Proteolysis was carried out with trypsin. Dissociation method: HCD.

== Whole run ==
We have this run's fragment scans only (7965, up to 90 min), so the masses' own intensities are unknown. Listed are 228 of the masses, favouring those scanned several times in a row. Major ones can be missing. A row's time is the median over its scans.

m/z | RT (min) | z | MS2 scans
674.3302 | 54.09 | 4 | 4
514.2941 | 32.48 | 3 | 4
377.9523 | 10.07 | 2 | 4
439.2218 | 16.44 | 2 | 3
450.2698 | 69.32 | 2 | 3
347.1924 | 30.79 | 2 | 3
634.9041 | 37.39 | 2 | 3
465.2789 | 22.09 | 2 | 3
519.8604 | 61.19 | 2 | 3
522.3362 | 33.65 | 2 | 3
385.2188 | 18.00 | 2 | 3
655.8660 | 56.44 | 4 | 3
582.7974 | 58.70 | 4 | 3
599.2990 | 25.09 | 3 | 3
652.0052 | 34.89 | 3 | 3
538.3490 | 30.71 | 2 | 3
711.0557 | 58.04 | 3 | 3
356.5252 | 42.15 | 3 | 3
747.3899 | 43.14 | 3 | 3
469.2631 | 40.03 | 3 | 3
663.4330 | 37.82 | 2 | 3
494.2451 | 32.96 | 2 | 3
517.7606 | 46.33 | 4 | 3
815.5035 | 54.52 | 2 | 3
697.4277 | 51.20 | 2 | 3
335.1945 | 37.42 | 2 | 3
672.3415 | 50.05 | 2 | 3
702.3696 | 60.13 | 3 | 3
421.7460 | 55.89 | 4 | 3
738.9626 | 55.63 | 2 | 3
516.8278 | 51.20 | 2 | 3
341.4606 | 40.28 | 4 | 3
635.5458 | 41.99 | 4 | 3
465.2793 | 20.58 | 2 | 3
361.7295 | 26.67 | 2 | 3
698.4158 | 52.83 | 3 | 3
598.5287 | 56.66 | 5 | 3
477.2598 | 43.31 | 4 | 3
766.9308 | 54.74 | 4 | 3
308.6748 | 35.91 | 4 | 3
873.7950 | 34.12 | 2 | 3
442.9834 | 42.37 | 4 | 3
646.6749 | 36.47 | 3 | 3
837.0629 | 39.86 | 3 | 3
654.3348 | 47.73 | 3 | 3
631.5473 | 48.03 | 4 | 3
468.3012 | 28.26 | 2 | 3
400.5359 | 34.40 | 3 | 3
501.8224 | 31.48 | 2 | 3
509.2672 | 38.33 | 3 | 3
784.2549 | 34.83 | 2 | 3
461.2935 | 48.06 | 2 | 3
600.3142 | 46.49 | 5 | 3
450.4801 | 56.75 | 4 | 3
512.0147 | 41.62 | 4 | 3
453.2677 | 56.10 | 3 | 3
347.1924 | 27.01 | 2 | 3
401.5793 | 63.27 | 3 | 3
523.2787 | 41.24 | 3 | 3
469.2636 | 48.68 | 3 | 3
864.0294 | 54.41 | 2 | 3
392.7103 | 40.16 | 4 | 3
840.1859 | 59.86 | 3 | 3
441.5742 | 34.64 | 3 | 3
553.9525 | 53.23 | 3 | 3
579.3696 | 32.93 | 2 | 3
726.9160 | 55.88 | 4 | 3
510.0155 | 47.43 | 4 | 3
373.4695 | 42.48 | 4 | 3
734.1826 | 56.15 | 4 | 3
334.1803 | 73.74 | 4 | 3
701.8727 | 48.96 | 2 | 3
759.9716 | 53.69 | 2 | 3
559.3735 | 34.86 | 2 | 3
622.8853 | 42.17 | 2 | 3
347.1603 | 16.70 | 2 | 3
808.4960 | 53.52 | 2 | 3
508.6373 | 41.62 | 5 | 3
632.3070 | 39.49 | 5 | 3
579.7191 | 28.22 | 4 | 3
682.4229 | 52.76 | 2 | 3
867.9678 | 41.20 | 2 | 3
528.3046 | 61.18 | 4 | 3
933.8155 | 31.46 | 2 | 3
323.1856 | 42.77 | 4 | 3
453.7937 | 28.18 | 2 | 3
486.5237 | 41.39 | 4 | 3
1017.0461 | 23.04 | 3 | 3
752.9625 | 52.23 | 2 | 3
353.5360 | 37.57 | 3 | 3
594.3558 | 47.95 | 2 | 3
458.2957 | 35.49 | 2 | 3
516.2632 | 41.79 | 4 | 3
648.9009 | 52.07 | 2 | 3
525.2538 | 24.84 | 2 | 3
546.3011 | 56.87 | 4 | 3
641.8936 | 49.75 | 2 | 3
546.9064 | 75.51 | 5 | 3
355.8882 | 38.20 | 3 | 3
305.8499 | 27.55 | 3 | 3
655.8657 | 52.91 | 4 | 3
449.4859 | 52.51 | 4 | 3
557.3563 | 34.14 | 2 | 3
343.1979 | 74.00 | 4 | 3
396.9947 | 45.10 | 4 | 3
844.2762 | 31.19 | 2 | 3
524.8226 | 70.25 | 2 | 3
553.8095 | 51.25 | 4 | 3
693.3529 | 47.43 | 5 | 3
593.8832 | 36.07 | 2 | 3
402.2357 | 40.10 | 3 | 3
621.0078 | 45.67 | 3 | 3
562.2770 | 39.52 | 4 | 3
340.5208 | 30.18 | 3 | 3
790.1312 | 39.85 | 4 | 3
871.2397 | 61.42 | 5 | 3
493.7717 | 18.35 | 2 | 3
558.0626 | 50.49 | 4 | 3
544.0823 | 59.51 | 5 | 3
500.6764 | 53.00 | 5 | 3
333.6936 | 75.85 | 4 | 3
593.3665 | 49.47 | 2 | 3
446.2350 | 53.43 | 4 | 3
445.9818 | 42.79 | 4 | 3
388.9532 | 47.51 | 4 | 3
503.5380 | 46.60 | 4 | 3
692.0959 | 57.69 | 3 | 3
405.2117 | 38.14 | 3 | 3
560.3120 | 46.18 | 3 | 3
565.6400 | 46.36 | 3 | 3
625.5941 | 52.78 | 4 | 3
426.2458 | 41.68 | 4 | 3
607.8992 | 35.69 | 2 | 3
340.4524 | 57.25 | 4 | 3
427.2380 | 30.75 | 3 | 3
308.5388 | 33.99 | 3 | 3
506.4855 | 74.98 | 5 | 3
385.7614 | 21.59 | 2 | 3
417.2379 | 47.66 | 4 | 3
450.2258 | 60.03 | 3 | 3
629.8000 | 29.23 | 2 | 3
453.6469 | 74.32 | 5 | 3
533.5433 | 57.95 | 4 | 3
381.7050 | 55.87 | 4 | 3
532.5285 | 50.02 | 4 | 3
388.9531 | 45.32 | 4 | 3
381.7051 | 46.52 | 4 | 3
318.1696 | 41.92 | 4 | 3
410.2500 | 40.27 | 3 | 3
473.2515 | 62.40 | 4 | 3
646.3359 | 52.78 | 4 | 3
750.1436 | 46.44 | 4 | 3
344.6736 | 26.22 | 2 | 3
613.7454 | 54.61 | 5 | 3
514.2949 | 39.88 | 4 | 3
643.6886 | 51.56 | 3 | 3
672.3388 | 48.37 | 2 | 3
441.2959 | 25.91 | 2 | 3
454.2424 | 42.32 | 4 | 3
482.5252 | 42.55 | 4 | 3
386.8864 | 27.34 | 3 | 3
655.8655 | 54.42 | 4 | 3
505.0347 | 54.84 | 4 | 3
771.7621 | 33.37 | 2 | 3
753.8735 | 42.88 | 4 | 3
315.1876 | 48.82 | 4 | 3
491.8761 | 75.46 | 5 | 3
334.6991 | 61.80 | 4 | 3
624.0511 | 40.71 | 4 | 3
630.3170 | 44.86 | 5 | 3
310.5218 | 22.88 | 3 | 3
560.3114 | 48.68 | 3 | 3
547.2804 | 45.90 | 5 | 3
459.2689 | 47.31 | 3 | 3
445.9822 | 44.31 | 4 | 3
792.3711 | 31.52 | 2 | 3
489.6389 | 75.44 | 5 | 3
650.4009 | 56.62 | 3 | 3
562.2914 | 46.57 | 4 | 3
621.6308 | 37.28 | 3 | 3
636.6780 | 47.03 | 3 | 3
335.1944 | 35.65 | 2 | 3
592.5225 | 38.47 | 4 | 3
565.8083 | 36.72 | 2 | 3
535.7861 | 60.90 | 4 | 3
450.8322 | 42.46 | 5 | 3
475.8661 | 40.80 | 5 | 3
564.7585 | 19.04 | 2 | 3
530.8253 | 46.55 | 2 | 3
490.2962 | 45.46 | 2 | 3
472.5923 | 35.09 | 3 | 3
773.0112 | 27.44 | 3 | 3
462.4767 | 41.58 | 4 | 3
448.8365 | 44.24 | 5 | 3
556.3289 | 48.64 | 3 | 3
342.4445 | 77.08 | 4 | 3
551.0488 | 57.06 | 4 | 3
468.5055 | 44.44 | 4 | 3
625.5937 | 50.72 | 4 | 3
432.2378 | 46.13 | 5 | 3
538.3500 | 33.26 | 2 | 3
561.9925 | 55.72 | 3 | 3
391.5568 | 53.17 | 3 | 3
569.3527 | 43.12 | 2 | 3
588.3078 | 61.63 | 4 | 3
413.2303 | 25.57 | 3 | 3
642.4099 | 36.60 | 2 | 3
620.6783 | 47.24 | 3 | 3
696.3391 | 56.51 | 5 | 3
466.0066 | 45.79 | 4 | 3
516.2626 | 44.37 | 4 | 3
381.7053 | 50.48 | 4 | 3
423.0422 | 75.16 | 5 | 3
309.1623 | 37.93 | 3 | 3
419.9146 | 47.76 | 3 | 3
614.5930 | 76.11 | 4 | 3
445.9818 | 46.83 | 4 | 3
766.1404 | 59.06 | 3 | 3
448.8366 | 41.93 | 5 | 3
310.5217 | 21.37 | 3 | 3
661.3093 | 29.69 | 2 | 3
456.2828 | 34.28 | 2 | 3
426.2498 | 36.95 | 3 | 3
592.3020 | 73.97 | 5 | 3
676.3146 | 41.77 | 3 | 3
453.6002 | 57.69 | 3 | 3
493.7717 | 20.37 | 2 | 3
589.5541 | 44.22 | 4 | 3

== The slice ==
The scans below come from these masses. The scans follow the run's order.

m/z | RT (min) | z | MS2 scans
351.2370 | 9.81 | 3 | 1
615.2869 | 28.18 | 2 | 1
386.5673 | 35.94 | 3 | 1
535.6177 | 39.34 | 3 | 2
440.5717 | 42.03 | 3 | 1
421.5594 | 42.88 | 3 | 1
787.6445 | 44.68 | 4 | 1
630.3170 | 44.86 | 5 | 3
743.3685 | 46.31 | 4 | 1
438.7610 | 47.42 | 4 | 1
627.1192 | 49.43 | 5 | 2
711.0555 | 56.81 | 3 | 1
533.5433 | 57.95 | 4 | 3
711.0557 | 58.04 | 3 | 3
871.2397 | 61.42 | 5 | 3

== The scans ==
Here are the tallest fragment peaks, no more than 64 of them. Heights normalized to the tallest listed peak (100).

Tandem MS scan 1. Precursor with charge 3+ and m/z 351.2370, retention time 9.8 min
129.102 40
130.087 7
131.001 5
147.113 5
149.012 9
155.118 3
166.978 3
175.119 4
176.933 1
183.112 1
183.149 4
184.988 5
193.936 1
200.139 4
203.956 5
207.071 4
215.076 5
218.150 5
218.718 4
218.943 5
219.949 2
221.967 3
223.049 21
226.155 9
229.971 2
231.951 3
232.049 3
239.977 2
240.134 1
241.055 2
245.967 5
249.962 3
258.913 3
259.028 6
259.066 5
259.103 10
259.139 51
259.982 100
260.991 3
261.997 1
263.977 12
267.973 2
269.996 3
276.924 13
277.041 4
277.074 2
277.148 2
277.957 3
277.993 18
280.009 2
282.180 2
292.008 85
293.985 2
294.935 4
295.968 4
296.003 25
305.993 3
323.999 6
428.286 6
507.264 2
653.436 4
Peptide candidates:
1. KAAKPKPIAK [0.90]
Peaks accounted for: 129.102 y1-18, 130.087 y1-17, 147.113 y1, 183.112 b2-17, 200.139 b2, 218.150 y2, 428.286 y4, 653.436 y6

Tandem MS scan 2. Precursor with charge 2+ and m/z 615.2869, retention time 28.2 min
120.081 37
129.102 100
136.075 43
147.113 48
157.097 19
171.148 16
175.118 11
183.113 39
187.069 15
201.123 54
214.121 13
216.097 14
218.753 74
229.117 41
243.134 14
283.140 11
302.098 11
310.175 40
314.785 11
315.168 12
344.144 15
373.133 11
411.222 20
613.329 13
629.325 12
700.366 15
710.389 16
Peptide candidates:
1. IDDADAAFTYK [0.99]
Peaks accounted for: 120.081 immonium F, 129.102 y1-18, 136.075 immonium Y, 147.113 y1, 187.069 int DA, 201.123 a2, 229.117 b2, 302.098 int DDA, 310.175 y2, 315.168 y5(2+), 344.144 b3, 373.133 int DADA, 411.222 y3, 629.325 y5, 700.366 y6

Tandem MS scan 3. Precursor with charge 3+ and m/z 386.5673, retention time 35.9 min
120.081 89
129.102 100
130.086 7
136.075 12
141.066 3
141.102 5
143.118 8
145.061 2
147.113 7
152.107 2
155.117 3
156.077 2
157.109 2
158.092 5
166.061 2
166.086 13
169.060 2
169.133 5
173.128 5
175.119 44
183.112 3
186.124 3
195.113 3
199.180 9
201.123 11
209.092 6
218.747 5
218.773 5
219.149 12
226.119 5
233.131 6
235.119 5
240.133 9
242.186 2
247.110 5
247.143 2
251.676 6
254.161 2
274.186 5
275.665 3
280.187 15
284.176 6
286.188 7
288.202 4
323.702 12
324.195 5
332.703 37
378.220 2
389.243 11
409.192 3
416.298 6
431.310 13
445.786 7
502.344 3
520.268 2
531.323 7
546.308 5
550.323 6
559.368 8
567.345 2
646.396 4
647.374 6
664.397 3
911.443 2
Peptide candidates:
1. (pyro)-QGVLLPHRVR [0.99]
Peaks accounted for: 141.066 a2, 157.109 y1-18, 158.092 y1-17, 169.060 b2, 175.119 y1, 240.133 a3, 274.186 y2, 275.665 y4-17(2+), 284.176 y4(2+), 332.703 y5(2+), 389.243 y6(2+), 445.786 y7(2+), 550.323 y4-17, 567.345 y4, 647.374 y5-17, 664.397 y5

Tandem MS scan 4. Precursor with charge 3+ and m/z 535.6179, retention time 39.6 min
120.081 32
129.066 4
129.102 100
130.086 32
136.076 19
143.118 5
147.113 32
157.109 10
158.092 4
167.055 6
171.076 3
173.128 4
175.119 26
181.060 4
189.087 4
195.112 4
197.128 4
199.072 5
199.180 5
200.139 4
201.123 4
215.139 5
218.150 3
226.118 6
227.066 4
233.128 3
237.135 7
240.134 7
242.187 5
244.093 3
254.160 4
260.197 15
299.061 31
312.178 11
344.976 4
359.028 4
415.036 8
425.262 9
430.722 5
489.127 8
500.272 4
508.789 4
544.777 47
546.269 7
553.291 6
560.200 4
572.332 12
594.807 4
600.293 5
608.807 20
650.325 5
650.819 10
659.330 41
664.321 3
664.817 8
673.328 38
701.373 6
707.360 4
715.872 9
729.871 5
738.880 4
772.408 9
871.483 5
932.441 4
Peptide candidates:
1. RPYESARLDQELK [0.99]
Peaks accounted for: 129.102 y1-18, 130.086 y1-17, 136.076 immonium Y, 147.113 y1, 237.135 b2-17, 242.187 y2-18, 254.160 b2, 260.197 y2, 430.722 b7(2+), 500.272 y4-17, 544.777 b9(2+), 546.269 b4, 600.293 b10-17(2+), 608.807 b10(2+), 664.321 b11-18(2+), 664.817 b11-17(2+), 673.328 b11(2+), 715.872 y12-18(2+), 729.871 b12(2+)

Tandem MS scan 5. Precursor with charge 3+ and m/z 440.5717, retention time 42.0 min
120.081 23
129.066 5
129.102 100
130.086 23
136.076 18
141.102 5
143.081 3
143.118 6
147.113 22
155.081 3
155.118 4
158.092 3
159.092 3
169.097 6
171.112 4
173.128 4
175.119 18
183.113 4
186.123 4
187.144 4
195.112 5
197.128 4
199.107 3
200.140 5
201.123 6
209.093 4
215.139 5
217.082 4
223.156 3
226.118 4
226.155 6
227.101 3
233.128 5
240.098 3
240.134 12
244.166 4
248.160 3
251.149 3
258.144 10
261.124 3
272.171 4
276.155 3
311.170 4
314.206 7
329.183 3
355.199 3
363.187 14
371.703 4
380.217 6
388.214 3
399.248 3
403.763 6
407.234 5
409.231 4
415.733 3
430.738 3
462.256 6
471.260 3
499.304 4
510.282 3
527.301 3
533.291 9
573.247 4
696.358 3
Peptide candidates:
1. NKRQPYAVSEK [0.99]
Peaks accounted for: 129.102 y1-18, 130.086 y1-17, 136.076 immonium Y, 147.113 y1, 226.118 b2-17, 258.144 y2-18, 276.155 y2, 363.187 y3, 399.248 b3, 462.256 y4, 510.282 b4-17, 527.301 b4, 533.291 y5, 696.358 y6

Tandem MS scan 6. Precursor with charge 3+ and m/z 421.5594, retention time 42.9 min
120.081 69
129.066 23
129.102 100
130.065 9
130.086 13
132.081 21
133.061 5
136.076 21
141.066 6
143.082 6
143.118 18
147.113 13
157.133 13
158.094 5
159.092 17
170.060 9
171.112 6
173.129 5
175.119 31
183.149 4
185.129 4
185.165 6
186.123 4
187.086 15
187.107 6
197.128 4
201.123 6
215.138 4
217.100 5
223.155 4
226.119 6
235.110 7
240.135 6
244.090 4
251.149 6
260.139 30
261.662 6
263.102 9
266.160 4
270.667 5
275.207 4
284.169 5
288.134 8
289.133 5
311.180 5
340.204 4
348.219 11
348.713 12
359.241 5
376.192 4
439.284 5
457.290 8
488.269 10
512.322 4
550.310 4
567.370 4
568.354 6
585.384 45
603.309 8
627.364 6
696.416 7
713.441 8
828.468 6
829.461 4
Peptide candidates:
1. TWFDQPGRKK [0.99]
Peaks accounted for: 120.081 immonium F, 129.102 y1-18, 130.086 y1-17, 147.113 y1, 159.092 immonium W, 260.139 a2, 275.207 y2, 288.134 b2, 348.713 y6-17(2+), 488.269 y8(2+), 568.354 y5-17, 585.384 y5, 696.416 y6-17, 713.441 y6, 828.468 y7

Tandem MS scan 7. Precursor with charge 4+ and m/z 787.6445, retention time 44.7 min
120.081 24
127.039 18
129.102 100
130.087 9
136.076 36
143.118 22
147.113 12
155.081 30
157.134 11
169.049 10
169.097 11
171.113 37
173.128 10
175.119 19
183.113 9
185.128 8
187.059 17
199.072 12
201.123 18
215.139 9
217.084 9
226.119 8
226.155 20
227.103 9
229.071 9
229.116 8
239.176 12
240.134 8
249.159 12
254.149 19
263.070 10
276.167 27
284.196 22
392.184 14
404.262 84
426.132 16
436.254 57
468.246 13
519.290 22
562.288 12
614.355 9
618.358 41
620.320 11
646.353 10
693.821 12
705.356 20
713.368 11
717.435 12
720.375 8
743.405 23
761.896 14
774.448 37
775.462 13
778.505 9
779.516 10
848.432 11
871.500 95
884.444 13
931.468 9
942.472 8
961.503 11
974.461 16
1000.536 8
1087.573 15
Peptide candidates:
1. VAIYDPKVEHEQIYM(ox)DLSEPGVVDTRK [0.99]
Peaks accounted for: 129.102 y1-18, 130.087 y1-17, 136.076 immonium Y, 143.118 a2, 147.113 y1, 155.081 int PG, 157.134 int AI-28, 171.113 b2, 173.128 int LS-28, 183.113 int LS-18, 185.128 int AI, 199.072 int SE-18, 201.123 int LS, 217.084 int SE, 226.155 int PK, 227.103 int EP, 254.149 int PGV, 263.070 int M(ox)D, 284.196 b3, 392.184 int IYD, 404.262 y3, 426.132 int YM(ox)D, 436.254 y8(2+), 468.246 int PGVVD, 519.290 y4, 562.288 b5, 618.358 y5, 705.356 b12(2+), 761.896 b13(2+), 774.448 y7, 871.500 y8, 974.461 b16(2+), 1000.536 y9, 1087.573 y10

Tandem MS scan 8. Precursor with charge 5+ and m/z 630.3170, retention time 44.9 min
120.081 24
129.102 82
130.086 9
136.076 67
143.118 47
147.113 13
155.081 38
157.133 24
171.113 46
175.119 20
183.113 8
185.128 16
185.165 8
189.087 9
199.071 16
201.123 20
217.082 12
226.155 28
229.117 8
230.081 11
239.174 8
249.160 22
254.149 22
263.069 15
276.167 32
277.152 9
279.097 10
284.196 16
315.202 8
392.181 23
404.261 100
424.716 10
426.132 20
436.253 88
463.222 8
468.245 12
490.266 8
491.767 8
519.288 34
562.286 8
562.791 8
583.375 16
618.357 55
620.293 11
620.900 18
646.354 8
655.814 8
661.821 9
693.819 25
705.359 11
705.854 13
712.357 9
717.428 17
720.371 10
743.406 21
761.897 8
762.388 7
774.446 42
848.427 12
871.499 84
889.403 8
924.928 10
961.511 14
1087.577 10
Same neutral mass as scan 7, in a different charge state and at about the same time. Recurring here: that scan's y1, y3, y4, y5, y7, y8, y8(2+) and y10.
Peptide candidates:
1. VAIYDPKVEHEQIYM(ox)DLSEPGVVDTRK [0.99]
Peaks accounted for: 129.102 y1-18, 130.086 y1-17, 136.076 immonium Y, 143.118 a2, 147.113 y1, 155.081 int PG, 157.133 int AI-28, 171.113 b2, 183.113 int LS-18, 185.128 int AI, 189.087 int SE-28, 199.071 int SE-18, 201.123 int LS, 217.082 int SE, 226.155 int PK, 229.117 int VE, 249.160 int IY-28, 254.149 int PGV, 263.069 int M(ox)D, 277.152 int IY, 279.097 int YD, 284.196 b3, 392.181 int IYD, 404.261 y3, 426.132 int YM(ox)D, 436.253 y8(2+), 463.222 int AIYD, 468.245 int PGVVD, 491.767 y9-18(2+), 519.288 y4, 562.286 b5, 618.357 y5, 705.359 b12(2+), 717.428 y6, 720.371 int PKVEHE, 761.897 b13(2+), 774.446 y7, 871.499 y8, 1087.577 y10

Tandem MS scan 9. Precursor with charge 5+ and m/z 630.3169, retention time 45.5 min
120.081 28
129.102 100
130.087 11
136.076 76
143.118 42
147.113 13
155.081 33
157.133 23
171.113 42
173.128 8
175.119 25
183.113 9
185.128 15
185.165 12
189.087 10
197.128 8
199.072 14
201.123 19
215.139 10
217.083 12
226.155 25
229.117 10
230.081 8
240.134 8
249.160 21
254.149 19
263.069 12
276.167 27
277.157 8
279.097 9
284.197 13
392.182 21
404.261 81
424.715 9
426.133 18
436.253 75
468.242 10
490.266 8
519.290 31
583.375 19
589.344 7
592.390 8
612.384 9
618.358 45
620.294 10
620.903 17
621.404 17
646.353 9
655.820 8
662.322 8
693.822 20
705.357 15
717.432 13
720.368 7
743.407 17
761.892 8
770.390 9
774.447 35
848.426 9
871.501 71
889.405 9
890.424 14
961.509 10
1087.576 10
The same precursor as scan 8. Recurring here: scan 8's y3, y4, y5, y6, y7, y8, y8(2+) and y10.
Peptide candidates:
1. VAIYDPKVEHEQIYM(ox)DLSEPGVVDTRK [0.90]
Peaks accounted for: 129.102 y1-18, 130.087 y1-17, 136.076 immonium Y, 143.118 a2, 147.113 y1, 155.081 int PG, 157.133 int AI-28, 171.113 b2, 173.128 int LS-28, 183.113 int LS-18, 185.128 int AI, 189.087 int SE-28, 199.072 int SE-18, 201.123 int LS, 217.083 int SE, 226.155 int PK, 229.117 int VE, 249.160 int IY-28, 254.149 int PGV, 263.069 int M(ox)D, 277.157 int IY, 279.097 int YD, 284.197 b3, 392.182 int IYD, 404.261 y3, 426.133 int YM(ox)D, 436.253 y8(2+), 468.242 int PGVVD, 519.290 y4, 618.358 y5, 705.357 b12(2+), 717.432 y6, 720.368 int PKVEHE, 761.892 b13(2+), 774.447 y7, 871.501 y8, 1087.576 y10

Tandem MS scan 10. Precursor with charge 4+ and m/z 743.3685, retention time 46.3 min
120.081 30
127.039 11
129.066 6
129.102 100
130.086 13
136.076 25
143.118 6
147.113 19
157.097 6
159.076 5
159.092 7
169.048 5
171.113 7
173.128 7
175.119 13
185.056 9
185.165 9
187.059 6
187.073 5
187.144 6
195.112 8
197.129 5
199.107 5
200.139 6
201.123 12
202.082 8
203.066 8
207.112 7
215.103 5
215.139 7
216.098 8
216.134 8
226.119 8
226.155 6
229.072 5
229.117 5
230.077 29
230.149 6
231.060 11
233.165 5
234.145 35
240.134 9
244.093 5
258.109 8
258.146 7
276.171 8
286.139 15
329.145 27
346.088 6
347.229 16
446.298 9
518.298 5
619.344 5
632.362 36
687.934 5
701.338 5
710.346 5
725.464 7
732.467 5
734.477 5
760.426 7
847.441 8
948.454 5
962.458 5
Peptide candidates:
1. NDVFKNETLTKEFIVDDDSQGEVISK [0.90]
Peaks accounted for: 120.081 immonium F, 129.102 y1-18, 130.086 y1-17, 147.113 y1, 202.082 a2, 215.139 y4-17(2+), 216.134 y2-18, 230.077 b2, 234.145 y2, 286.139 int GEV, 329.145 b3, 346.088 int DDD, 347.229 y3, 446.298 y4, 518.298 int KEFI, 632.362 y6, 760.426 y7

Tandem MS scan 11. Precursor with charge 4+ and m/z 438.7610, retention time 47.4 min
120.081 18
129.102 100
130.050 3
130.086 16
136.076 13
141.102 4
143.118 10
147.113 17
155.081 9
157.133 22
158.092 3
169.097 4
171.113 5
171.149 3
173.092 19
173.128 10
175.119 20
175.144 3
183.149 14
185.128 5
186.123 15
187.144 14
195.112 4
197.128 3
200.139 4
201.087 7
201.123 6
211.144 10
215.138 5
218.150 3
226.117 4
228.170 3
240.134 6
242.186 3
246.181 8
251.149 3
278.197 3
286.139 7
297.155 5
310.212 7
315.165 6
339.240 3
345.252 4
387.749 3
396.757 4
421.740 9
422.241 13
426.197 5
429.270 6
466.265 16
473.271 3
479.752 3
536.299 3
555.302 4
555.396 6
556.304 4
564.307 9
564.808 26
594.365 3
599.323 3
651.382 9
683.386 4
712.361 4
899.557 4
Peptide candidates:
1. AEGKEPIKTDKPIVVK [0.90]
Peaks accounted for: 129.102 y1-18, 130.086 y1-17, 147.113 y1, 173.092 a2, 173.128 y3(2+), 201.087 b2, 228.170 y2-18, 246.181 y2, 278.197 y5(2+), 345.252 y3, 599.323 b11(2+), 899.557 y8

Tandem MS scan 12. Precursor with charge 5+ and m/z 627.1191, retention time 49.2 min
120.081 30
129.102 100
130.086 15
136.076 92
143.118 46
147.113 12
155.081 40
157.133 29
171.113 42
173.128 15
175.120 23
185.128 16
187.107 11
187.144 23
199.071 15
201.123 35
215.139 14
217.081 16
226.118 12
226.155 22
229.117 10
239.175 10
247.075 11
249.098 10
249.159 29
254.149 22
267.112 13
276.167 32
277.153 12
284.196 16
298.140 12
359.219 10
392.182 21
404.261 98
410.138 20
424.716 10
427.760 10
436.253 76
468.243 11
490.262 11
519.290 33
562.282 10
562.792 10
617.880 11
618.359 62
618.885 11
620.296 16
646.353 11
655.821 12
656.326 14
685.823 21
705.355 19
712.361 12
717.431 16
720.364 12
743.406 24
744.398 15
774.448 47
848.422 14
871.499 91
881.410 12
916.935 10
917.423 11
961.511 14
Relative to scan 9, the neutral mass is about 15.99 Da lighter. Recurring here: scan 9's y1, y3, y4, y5, y6, y7, y8 and y8(2+).
Peptide candidates:
1. VAIYDPKVEHEQIYMDLSEPGVVDTRK [0.90]
Peaks accounted for: 129.102 y1-18, 130.086 y1-17, 136.076 immonium Y, 143.118 a2, 147.113 y1, 155.081 int PG, 157.133 int AI-28, 171.113 b2, 173.128 int LS-28, 185.128 int AI, 199.071 int SE-18, 201.123 int LS, 217.081 int SE, 226.155 int PK, 229.117 int VE, 247.075 int MD, 249.159 int IY-28, 254.149 int PGV, 277.153 int IY, 284.196 b3, 359.219 y6(2+), 392.182 int IYD, 404.261 y3, 410.138 int YMD, 436.253 y8(2+), 468.243 int PGVVD, 519.290 y4, 562.282 b5, 618.359 y5, 705.355 b12(2+), 717.431 y6, 720.364 int PKVEHE, 774.448 y7, 871.499 y8

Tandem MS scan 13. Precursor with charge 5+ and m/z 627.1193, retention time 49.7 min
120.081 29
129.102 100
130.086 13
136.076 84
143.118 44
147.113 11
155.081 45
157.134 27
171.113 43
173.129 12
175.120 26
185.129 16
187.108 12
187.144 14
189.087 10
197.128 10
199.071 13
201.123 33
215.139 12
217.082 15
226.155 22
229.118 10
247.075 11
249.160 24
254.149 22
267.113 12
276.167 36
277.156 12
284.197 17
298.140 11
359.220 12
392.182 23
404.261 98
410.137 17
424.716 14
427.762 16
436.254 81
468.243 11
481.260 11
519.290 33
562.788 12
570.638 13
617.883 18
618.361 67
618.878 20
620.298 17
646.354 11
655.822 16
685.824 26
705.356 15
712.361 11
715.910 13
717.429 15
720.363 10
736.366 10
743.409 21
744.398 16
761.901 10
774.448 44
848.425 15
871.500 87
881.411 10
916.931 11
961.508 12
Same precursor as scan 12. Recurring here: that scan's y3, y4, y5, y6, y6(2+), y7, y8 and y8(2+).
Peptide candidates:
1. VAIYDPKVEHEQIYMDLSEPGVVDTRK [0.90]
Peaks accounted for: 129.102 y1-18, 130.086 y1-17, 136.076 immonium Y, 143.118 a2, 147.113 y1, 155.081 int PG, 157.134 int AI-28, 171.113 b2, 173.129 int LS-28, 185.129 int AI, 189.087 int SE-28, 199.071 int SE-18, 201.123 int LS, 217.082 int SE, 226.155 int PK, 229.118 int VE, 247.075 int MD, 249.160 int IY-28, 254.149 int PGV, 277.156 int IY, 284.197 b3, 359.220 y6(2+), 392.182 int IYD, 404.261 y3, 410.137 int YMD, 436.254 y8(2+), 468.243 int PGVVD, 519.290 y4, 618.361 y5, 705.356 b12(2+), 717.429 y6, 720.363 int PKVEHE, 761.901 b13(2+), 774.448 y7, 871.500 y8

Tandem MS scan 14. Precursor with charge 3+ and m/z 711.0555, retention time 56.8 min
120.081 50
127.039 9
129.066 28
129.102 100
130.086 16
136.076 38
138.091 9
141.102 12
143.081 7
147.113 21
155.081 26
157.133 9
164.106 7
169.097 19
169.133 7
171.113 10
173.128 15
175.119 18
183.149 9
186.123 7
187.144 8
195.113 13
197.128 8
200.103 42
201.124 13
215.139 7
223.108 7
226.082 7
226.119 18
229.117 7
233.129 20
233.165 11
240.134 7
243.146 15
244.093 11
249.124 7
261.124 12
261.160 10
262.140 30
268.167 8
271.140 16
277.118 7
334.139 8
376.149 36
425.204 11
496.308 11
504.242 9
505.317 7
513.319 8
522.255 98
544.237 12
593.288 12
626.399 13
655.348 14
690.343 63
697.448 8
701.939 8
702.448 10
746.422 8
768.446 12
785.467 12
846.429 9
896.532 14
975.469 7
Peptide candidates:
1. GAAALDRIKLFEGVPAPYDK [0.99]
Peaks accounted for: 120.081 immonium F, 129.066 b2, 129.102 y1-18, 130.086 y1-17, 136.076 immonium Y, 141.102 int PA-28, 143.081 int AA, 147.113 y1, 169.097 int PA, 169.133 int VP-28, 197.128 int VP, 200.103 b3, 201.124 int LD-28, 229.117 int LD, 233.129 int PY-28, 233.165 int LF-28, 243.146 a4, 249.124 int FE-28, 261.124 int PY, 261.160 int LF, 262.140 y2, 268.167 int VPA, 271.140 b4, 277.118 int FE, 334.139 int FEG, 376.149 int PYD, 425.204 y3, 496.308 b10-18(2+), 504.242 y4-18, 505.317 b10(2+), 522.255 y4, 544.237 int PAPYD, 593.288 y5, 655.348 b7, 690.343 y6, 768.446 b8, 846.429 y8, 896.532 b9, 975.469 y9

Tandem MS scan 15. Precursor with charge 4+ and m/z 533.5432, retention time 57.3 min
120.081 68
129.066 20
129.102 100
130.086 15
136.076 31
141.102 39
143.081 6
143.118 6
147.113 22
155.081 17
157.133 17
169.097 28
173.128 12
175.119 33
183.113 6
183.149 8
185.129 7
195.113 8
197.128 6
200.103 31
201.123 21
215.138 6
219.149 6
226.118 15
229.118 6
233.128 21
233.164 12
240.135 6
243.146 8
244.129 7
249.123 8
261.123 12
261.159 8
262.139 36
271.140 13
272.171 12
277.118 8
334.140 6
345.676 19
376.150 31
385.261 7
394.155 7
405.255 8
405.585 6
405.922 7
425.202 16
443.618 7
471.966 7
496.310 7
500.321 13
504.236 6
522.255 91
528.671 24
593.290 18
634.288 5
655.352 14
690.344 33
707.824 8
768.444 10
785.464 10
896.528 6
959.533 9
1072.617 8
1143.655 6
The same neutral mass as scan 14, in a different charge state and at about the same time. Shared peaks include scan 14's b7, b9, y1, y2, y3, y4, y5 and y6.
Peptide candidates:
1. GAAALDRIKLFEGVPAPYDK [0.99]
Peaks accounted for: 120.081 immonium F, 129.066 b2, 129.102 y1-18, 130.086 y1-17, 136.076 immonium Y, 141.102 int PA-28, 143.081 int AA, 147.113 y1, 157.133 int AL-28, 169.097 int PA, 185.129 int AL, 197.128 int VP, 200.103 b3, 201.123 int LD-28, 229.118 int LD, 233.128 int PY-28, 233.164 int LF-28, 243.146 a4, 244.129 y2-18, 249.123 int FE-28, 261.123 int PY, 261.159 int LF, 262.139 y2, 271.140 b4, 277.118 int FE, 334.140 int FEG, 345.676 y6(2+), 376.150 int PYD, 425.202 y3, 496.310 b10-18(2+), 522.255 y4, 593.290 y5, 655.352 b7, 690.344 y6, 896.528 b9

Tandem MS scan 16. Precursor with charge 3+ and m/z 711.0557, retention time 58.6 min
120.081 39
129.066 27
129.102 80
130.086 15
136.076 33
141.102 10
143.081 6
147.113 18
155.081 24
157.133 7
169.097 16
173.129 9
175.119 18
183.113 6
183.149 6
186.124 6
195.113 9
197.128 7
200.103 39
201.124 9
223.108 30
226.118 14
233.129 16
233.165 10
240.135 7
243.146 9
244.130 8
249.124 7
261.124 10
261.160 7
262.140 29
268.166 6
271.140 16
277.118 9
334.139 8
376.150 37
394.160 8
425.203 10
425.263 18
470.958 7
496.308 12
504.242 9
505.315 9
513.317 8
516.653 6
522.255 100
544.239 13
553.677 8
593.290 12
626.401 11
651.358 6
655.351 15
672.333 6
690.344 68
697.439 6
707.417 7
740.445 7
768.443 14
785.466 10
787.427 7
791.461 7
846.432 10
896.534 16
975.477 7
Same precursor as scan 14, but 2 min later. Recurring here: that scan's y1, y2, y3, y4, y5, y6, y8 and y9.
Peptide candidates:
1. GAAALDRIKLFEGVPAPYDK [0.99]
Peaks accounted for: 120.081 immonium F, 129.066 b2, 129.102 y1-18, 130.086 y1-17, 136.076 immonium Y, 141.102 int PA-28, 143.081 int AA, 147.113 y1, 169.097 int PA, 197.128 int VP, 200.103 b3, 233.129 int PY-28, 233.165 int LF-28, 243.146 a4, 244.130 y2-18, 249.124 int FE-28, 261.124 int PY, 261.160 int LF, 262.140 y2, 268.166 int VPA, 271.140 b4, 277.118 int FE, 334.139 int FEG, 376.150 int PYD, 425.203 y3, 496.308 b10-18(2+), 504.242 y4-18, 505.315 b10(2+), 513.317 int DRIK, 522.255 y4, 544.239 int PAPYD, 593.290 y5, 655.351 b7, 672.333 y6-18, 690.344 y6, 740.445 a8, 768.443 b8, 846.432 y8, 896.534 b9, 975.477 y9

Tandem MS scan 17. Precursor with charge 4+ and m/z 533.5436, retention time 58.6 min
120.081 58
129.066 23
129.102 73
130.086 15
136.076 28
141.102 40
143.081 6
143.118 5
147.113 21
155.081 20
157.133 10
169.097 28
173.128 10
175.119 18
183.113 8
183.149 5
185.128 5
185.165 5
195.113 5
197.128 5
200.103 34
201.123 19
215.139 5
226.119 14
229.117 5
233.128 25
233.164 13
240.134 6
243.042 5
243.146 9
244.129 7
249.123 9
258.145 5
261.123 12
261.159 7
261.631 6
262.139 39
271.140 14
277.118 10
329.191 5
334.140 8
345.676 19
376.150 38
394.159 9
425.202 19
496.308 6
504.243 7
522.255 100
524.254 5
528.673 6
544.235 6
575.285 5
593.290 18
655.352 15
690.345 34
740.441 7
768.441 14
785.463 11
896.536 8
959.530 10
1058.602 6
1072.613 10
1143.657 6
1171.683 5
Same neutral mass as scan 16, at another charge and at about the same time. Recurring here: that scan's b8, b9, y1, y2, y3, y4, y5 and y6.
Peptide candidates:
1. GAAALDRIKLFEGVPAPYDK [0.99]
Peaks accounted for: 120.081 immonium F, 129.066 b2, 129.102 y1-18, 130.086 y1-17, 136.076 immonium Y, 141.102 int PA-28, 143.081 int AA, 147.113 y1, 157.133 int AL-28, 169.097 int PA, 185.128 int AL, 197.128 int VP, 200.103 b3, 201.123 int LD-28, 229.117 int LD, 233.128 int PY-28, 233.164 int LF-28, 243.146 a4, 244.129 y2-18, 249.123 int FE-28, 261.123 int PY, 261.159 int LF, 261.631 y4(2+), 262.139 y2, 271.140 b4, 277.118 int FE, 334.140 int FEG, 345.676 y6(2+), 376.150 int PYD, 425.202 y3, 496.308 b10-18(2+), 504.243 y4-18, 522.255 y4, 575.285 y5-18, 593.290 y5, 655.352 b7, 690.345 y6, 740.441 a8, 768.441 b8, 896.536 b9

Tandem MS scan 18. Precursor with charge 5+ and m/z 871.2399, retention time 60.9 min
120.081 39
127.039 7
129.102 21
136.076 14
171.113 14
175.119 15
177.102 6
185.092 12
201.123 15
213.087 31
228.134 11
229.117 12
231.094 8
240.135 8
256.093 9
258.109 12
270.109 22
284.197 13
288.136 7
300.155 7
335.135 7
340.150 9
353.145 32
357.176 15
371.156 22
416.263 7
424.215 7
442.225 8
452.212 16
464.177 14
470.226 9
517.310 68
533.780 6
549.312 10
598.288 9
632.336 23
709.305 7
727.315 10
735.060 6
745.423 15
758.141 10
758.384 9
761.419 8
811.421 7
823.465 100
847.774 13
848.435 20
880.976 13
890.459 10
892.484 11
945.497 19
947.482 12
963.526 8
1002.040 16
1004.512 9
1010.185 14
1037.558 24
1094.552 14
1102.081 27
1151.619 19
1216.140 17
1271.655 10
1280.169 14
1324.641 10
Peptide candidates:
1. LGLADKYEGFTEPDGTVQEVEALEDGPRPFKAFLDTGLAR [0.99]
Peaks accounted for: 120.081 immonium F, 136.076 immonium Y, 171.113 b2, 175.119 y1, 185.092 int PD-28, 201.123 int TV, 213.087 int PD, 228.134 int VQ, 229.117 int EV, 258.109 int QE, 270.109 int PDG, 284.197 b3, 300.155 int LAD, 357.176 int VQE, 371.156 int PDGT, 416.263 y4, 470.226 int PDGTV, 517.310 y5, 549.312 y15(3+), 632.336 y6, 735.060 y20(3+), 745.423 y7, 761.419 b7, 823.465 y15(2+), 880.976 y16(2+), 890.459 b8, 892.484 y8, 945.497 y17(2+), 947.482 b9, 963.526 y9, 1002.040 y18(2+), 1010.185 y28(3+), 1037.558 y19(2+), 1094.552 b10, 1102.081 y20(2+), 1151.619 y21(2+), 1216.140 y22(2+), 1271.655 y23-17(2+), 1280.169 y23(2+), 1324.641 b12

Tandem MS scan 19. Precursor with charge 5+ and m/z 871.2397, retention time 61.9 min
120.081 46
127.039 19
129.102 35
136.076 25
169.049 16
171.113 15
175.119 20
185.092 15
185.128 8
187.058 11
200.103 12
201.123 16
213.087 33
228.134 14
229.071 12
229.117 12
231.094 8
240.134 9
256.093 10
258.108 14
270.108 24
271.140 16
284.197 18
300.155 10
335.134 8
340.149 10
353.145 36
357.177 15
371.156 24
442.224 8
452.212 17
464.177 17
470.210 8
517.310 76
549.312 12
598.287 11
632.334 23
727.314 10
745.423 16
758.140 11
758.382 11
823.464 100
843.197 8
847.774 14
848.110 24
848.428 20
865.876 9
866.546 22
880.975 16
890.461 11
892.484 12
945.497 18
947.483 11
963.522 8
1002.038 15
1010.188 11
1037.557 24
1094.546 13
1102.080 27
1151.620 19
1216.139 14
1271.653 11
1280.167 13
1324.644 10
The same precursor as scan 18. The peaks in common include that scan's y17(2+), y18(2+), y19(2+), y20(2+), y21(2+), y22(2+), y23(2+) and y28(3+).
Peptide candidates:
1. LGLADKYEGFTEPDGTVQEVEALEDGPRPFKAFLDTGLAR [0.99]
Peaks accounted for: 120.081 immonium F, 136.076 immonium Y, 171.113 b2, 175.119 y1, 185.092 int PD-28, 185.128 int LA, 201.123 int TV, 213.087 int PD, 228.134 int VQ, 229.117 int EV, 258.108 int QE, 270.108 int PDG, 284.197 b3, 300.155 int LAD, 357.177 int VQE, 371.156 int PDGT, 517.310 y5, 549.312 y15(3+), 598.287 int PDGTVQ, 632.334 y6, 745.423 y7, 823.464 y15(2+), 880.975 y16(2+), 890.461 b8, 892.484 y8, 945.497 y17(2+), 947.483 b9, 963.522 y9, 1002.038 y18(2+), 1010.188 y28(3+), 1037.557 y19(2+), 1094.546 b10, 1102.080 y20(2+), 1151.620 y21(2+), 1216.139 y22(2+), 1271.653 y23-17(2+), 1280.167 y23(2+), 1324.644 b12

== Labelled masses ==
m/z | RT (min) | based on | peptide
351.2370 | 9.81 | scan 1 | KAAKPKPIAK
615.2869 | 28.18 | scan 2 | IDDADAAFTYK
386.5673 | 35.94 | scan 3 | (pyro)-QGVLLPHRVR
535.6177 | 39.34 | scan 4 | RPYESARLDQELK
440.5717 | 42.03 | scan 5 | NKRQPYAVSEK
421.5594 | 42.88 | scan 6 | TWFDQPGRKK
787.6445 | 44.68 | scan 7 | VAIYDPKVEHEQIYM(ox)DLSEPGVVDTRK
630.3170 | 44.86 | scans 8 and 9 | VAIYDPKVEHEQIYM(ox)DLSEPGVVDTRK
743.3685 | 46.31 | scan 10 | NDVFKNETLTKEFIVDDDSQGEVISK
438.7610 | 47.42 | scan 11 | AEGKEPIKTDKPIVVK
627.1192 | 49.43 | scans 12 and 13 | VAIYDPKVEHEQIYMDLSEPGVVDTRK
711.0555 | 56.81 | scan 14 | GAAALDRIKLFEGVPAPYDK
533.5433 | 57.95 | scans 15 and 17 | GAAALDRIKLFEGVPAPYDK
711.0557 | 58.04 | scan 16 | GAAALDRIKLFEGVPAPYDK
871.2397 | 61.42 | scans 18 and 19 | LGLADKYEGFTEPDGTVQEVEALEDGPRPFKAFLDTGLAR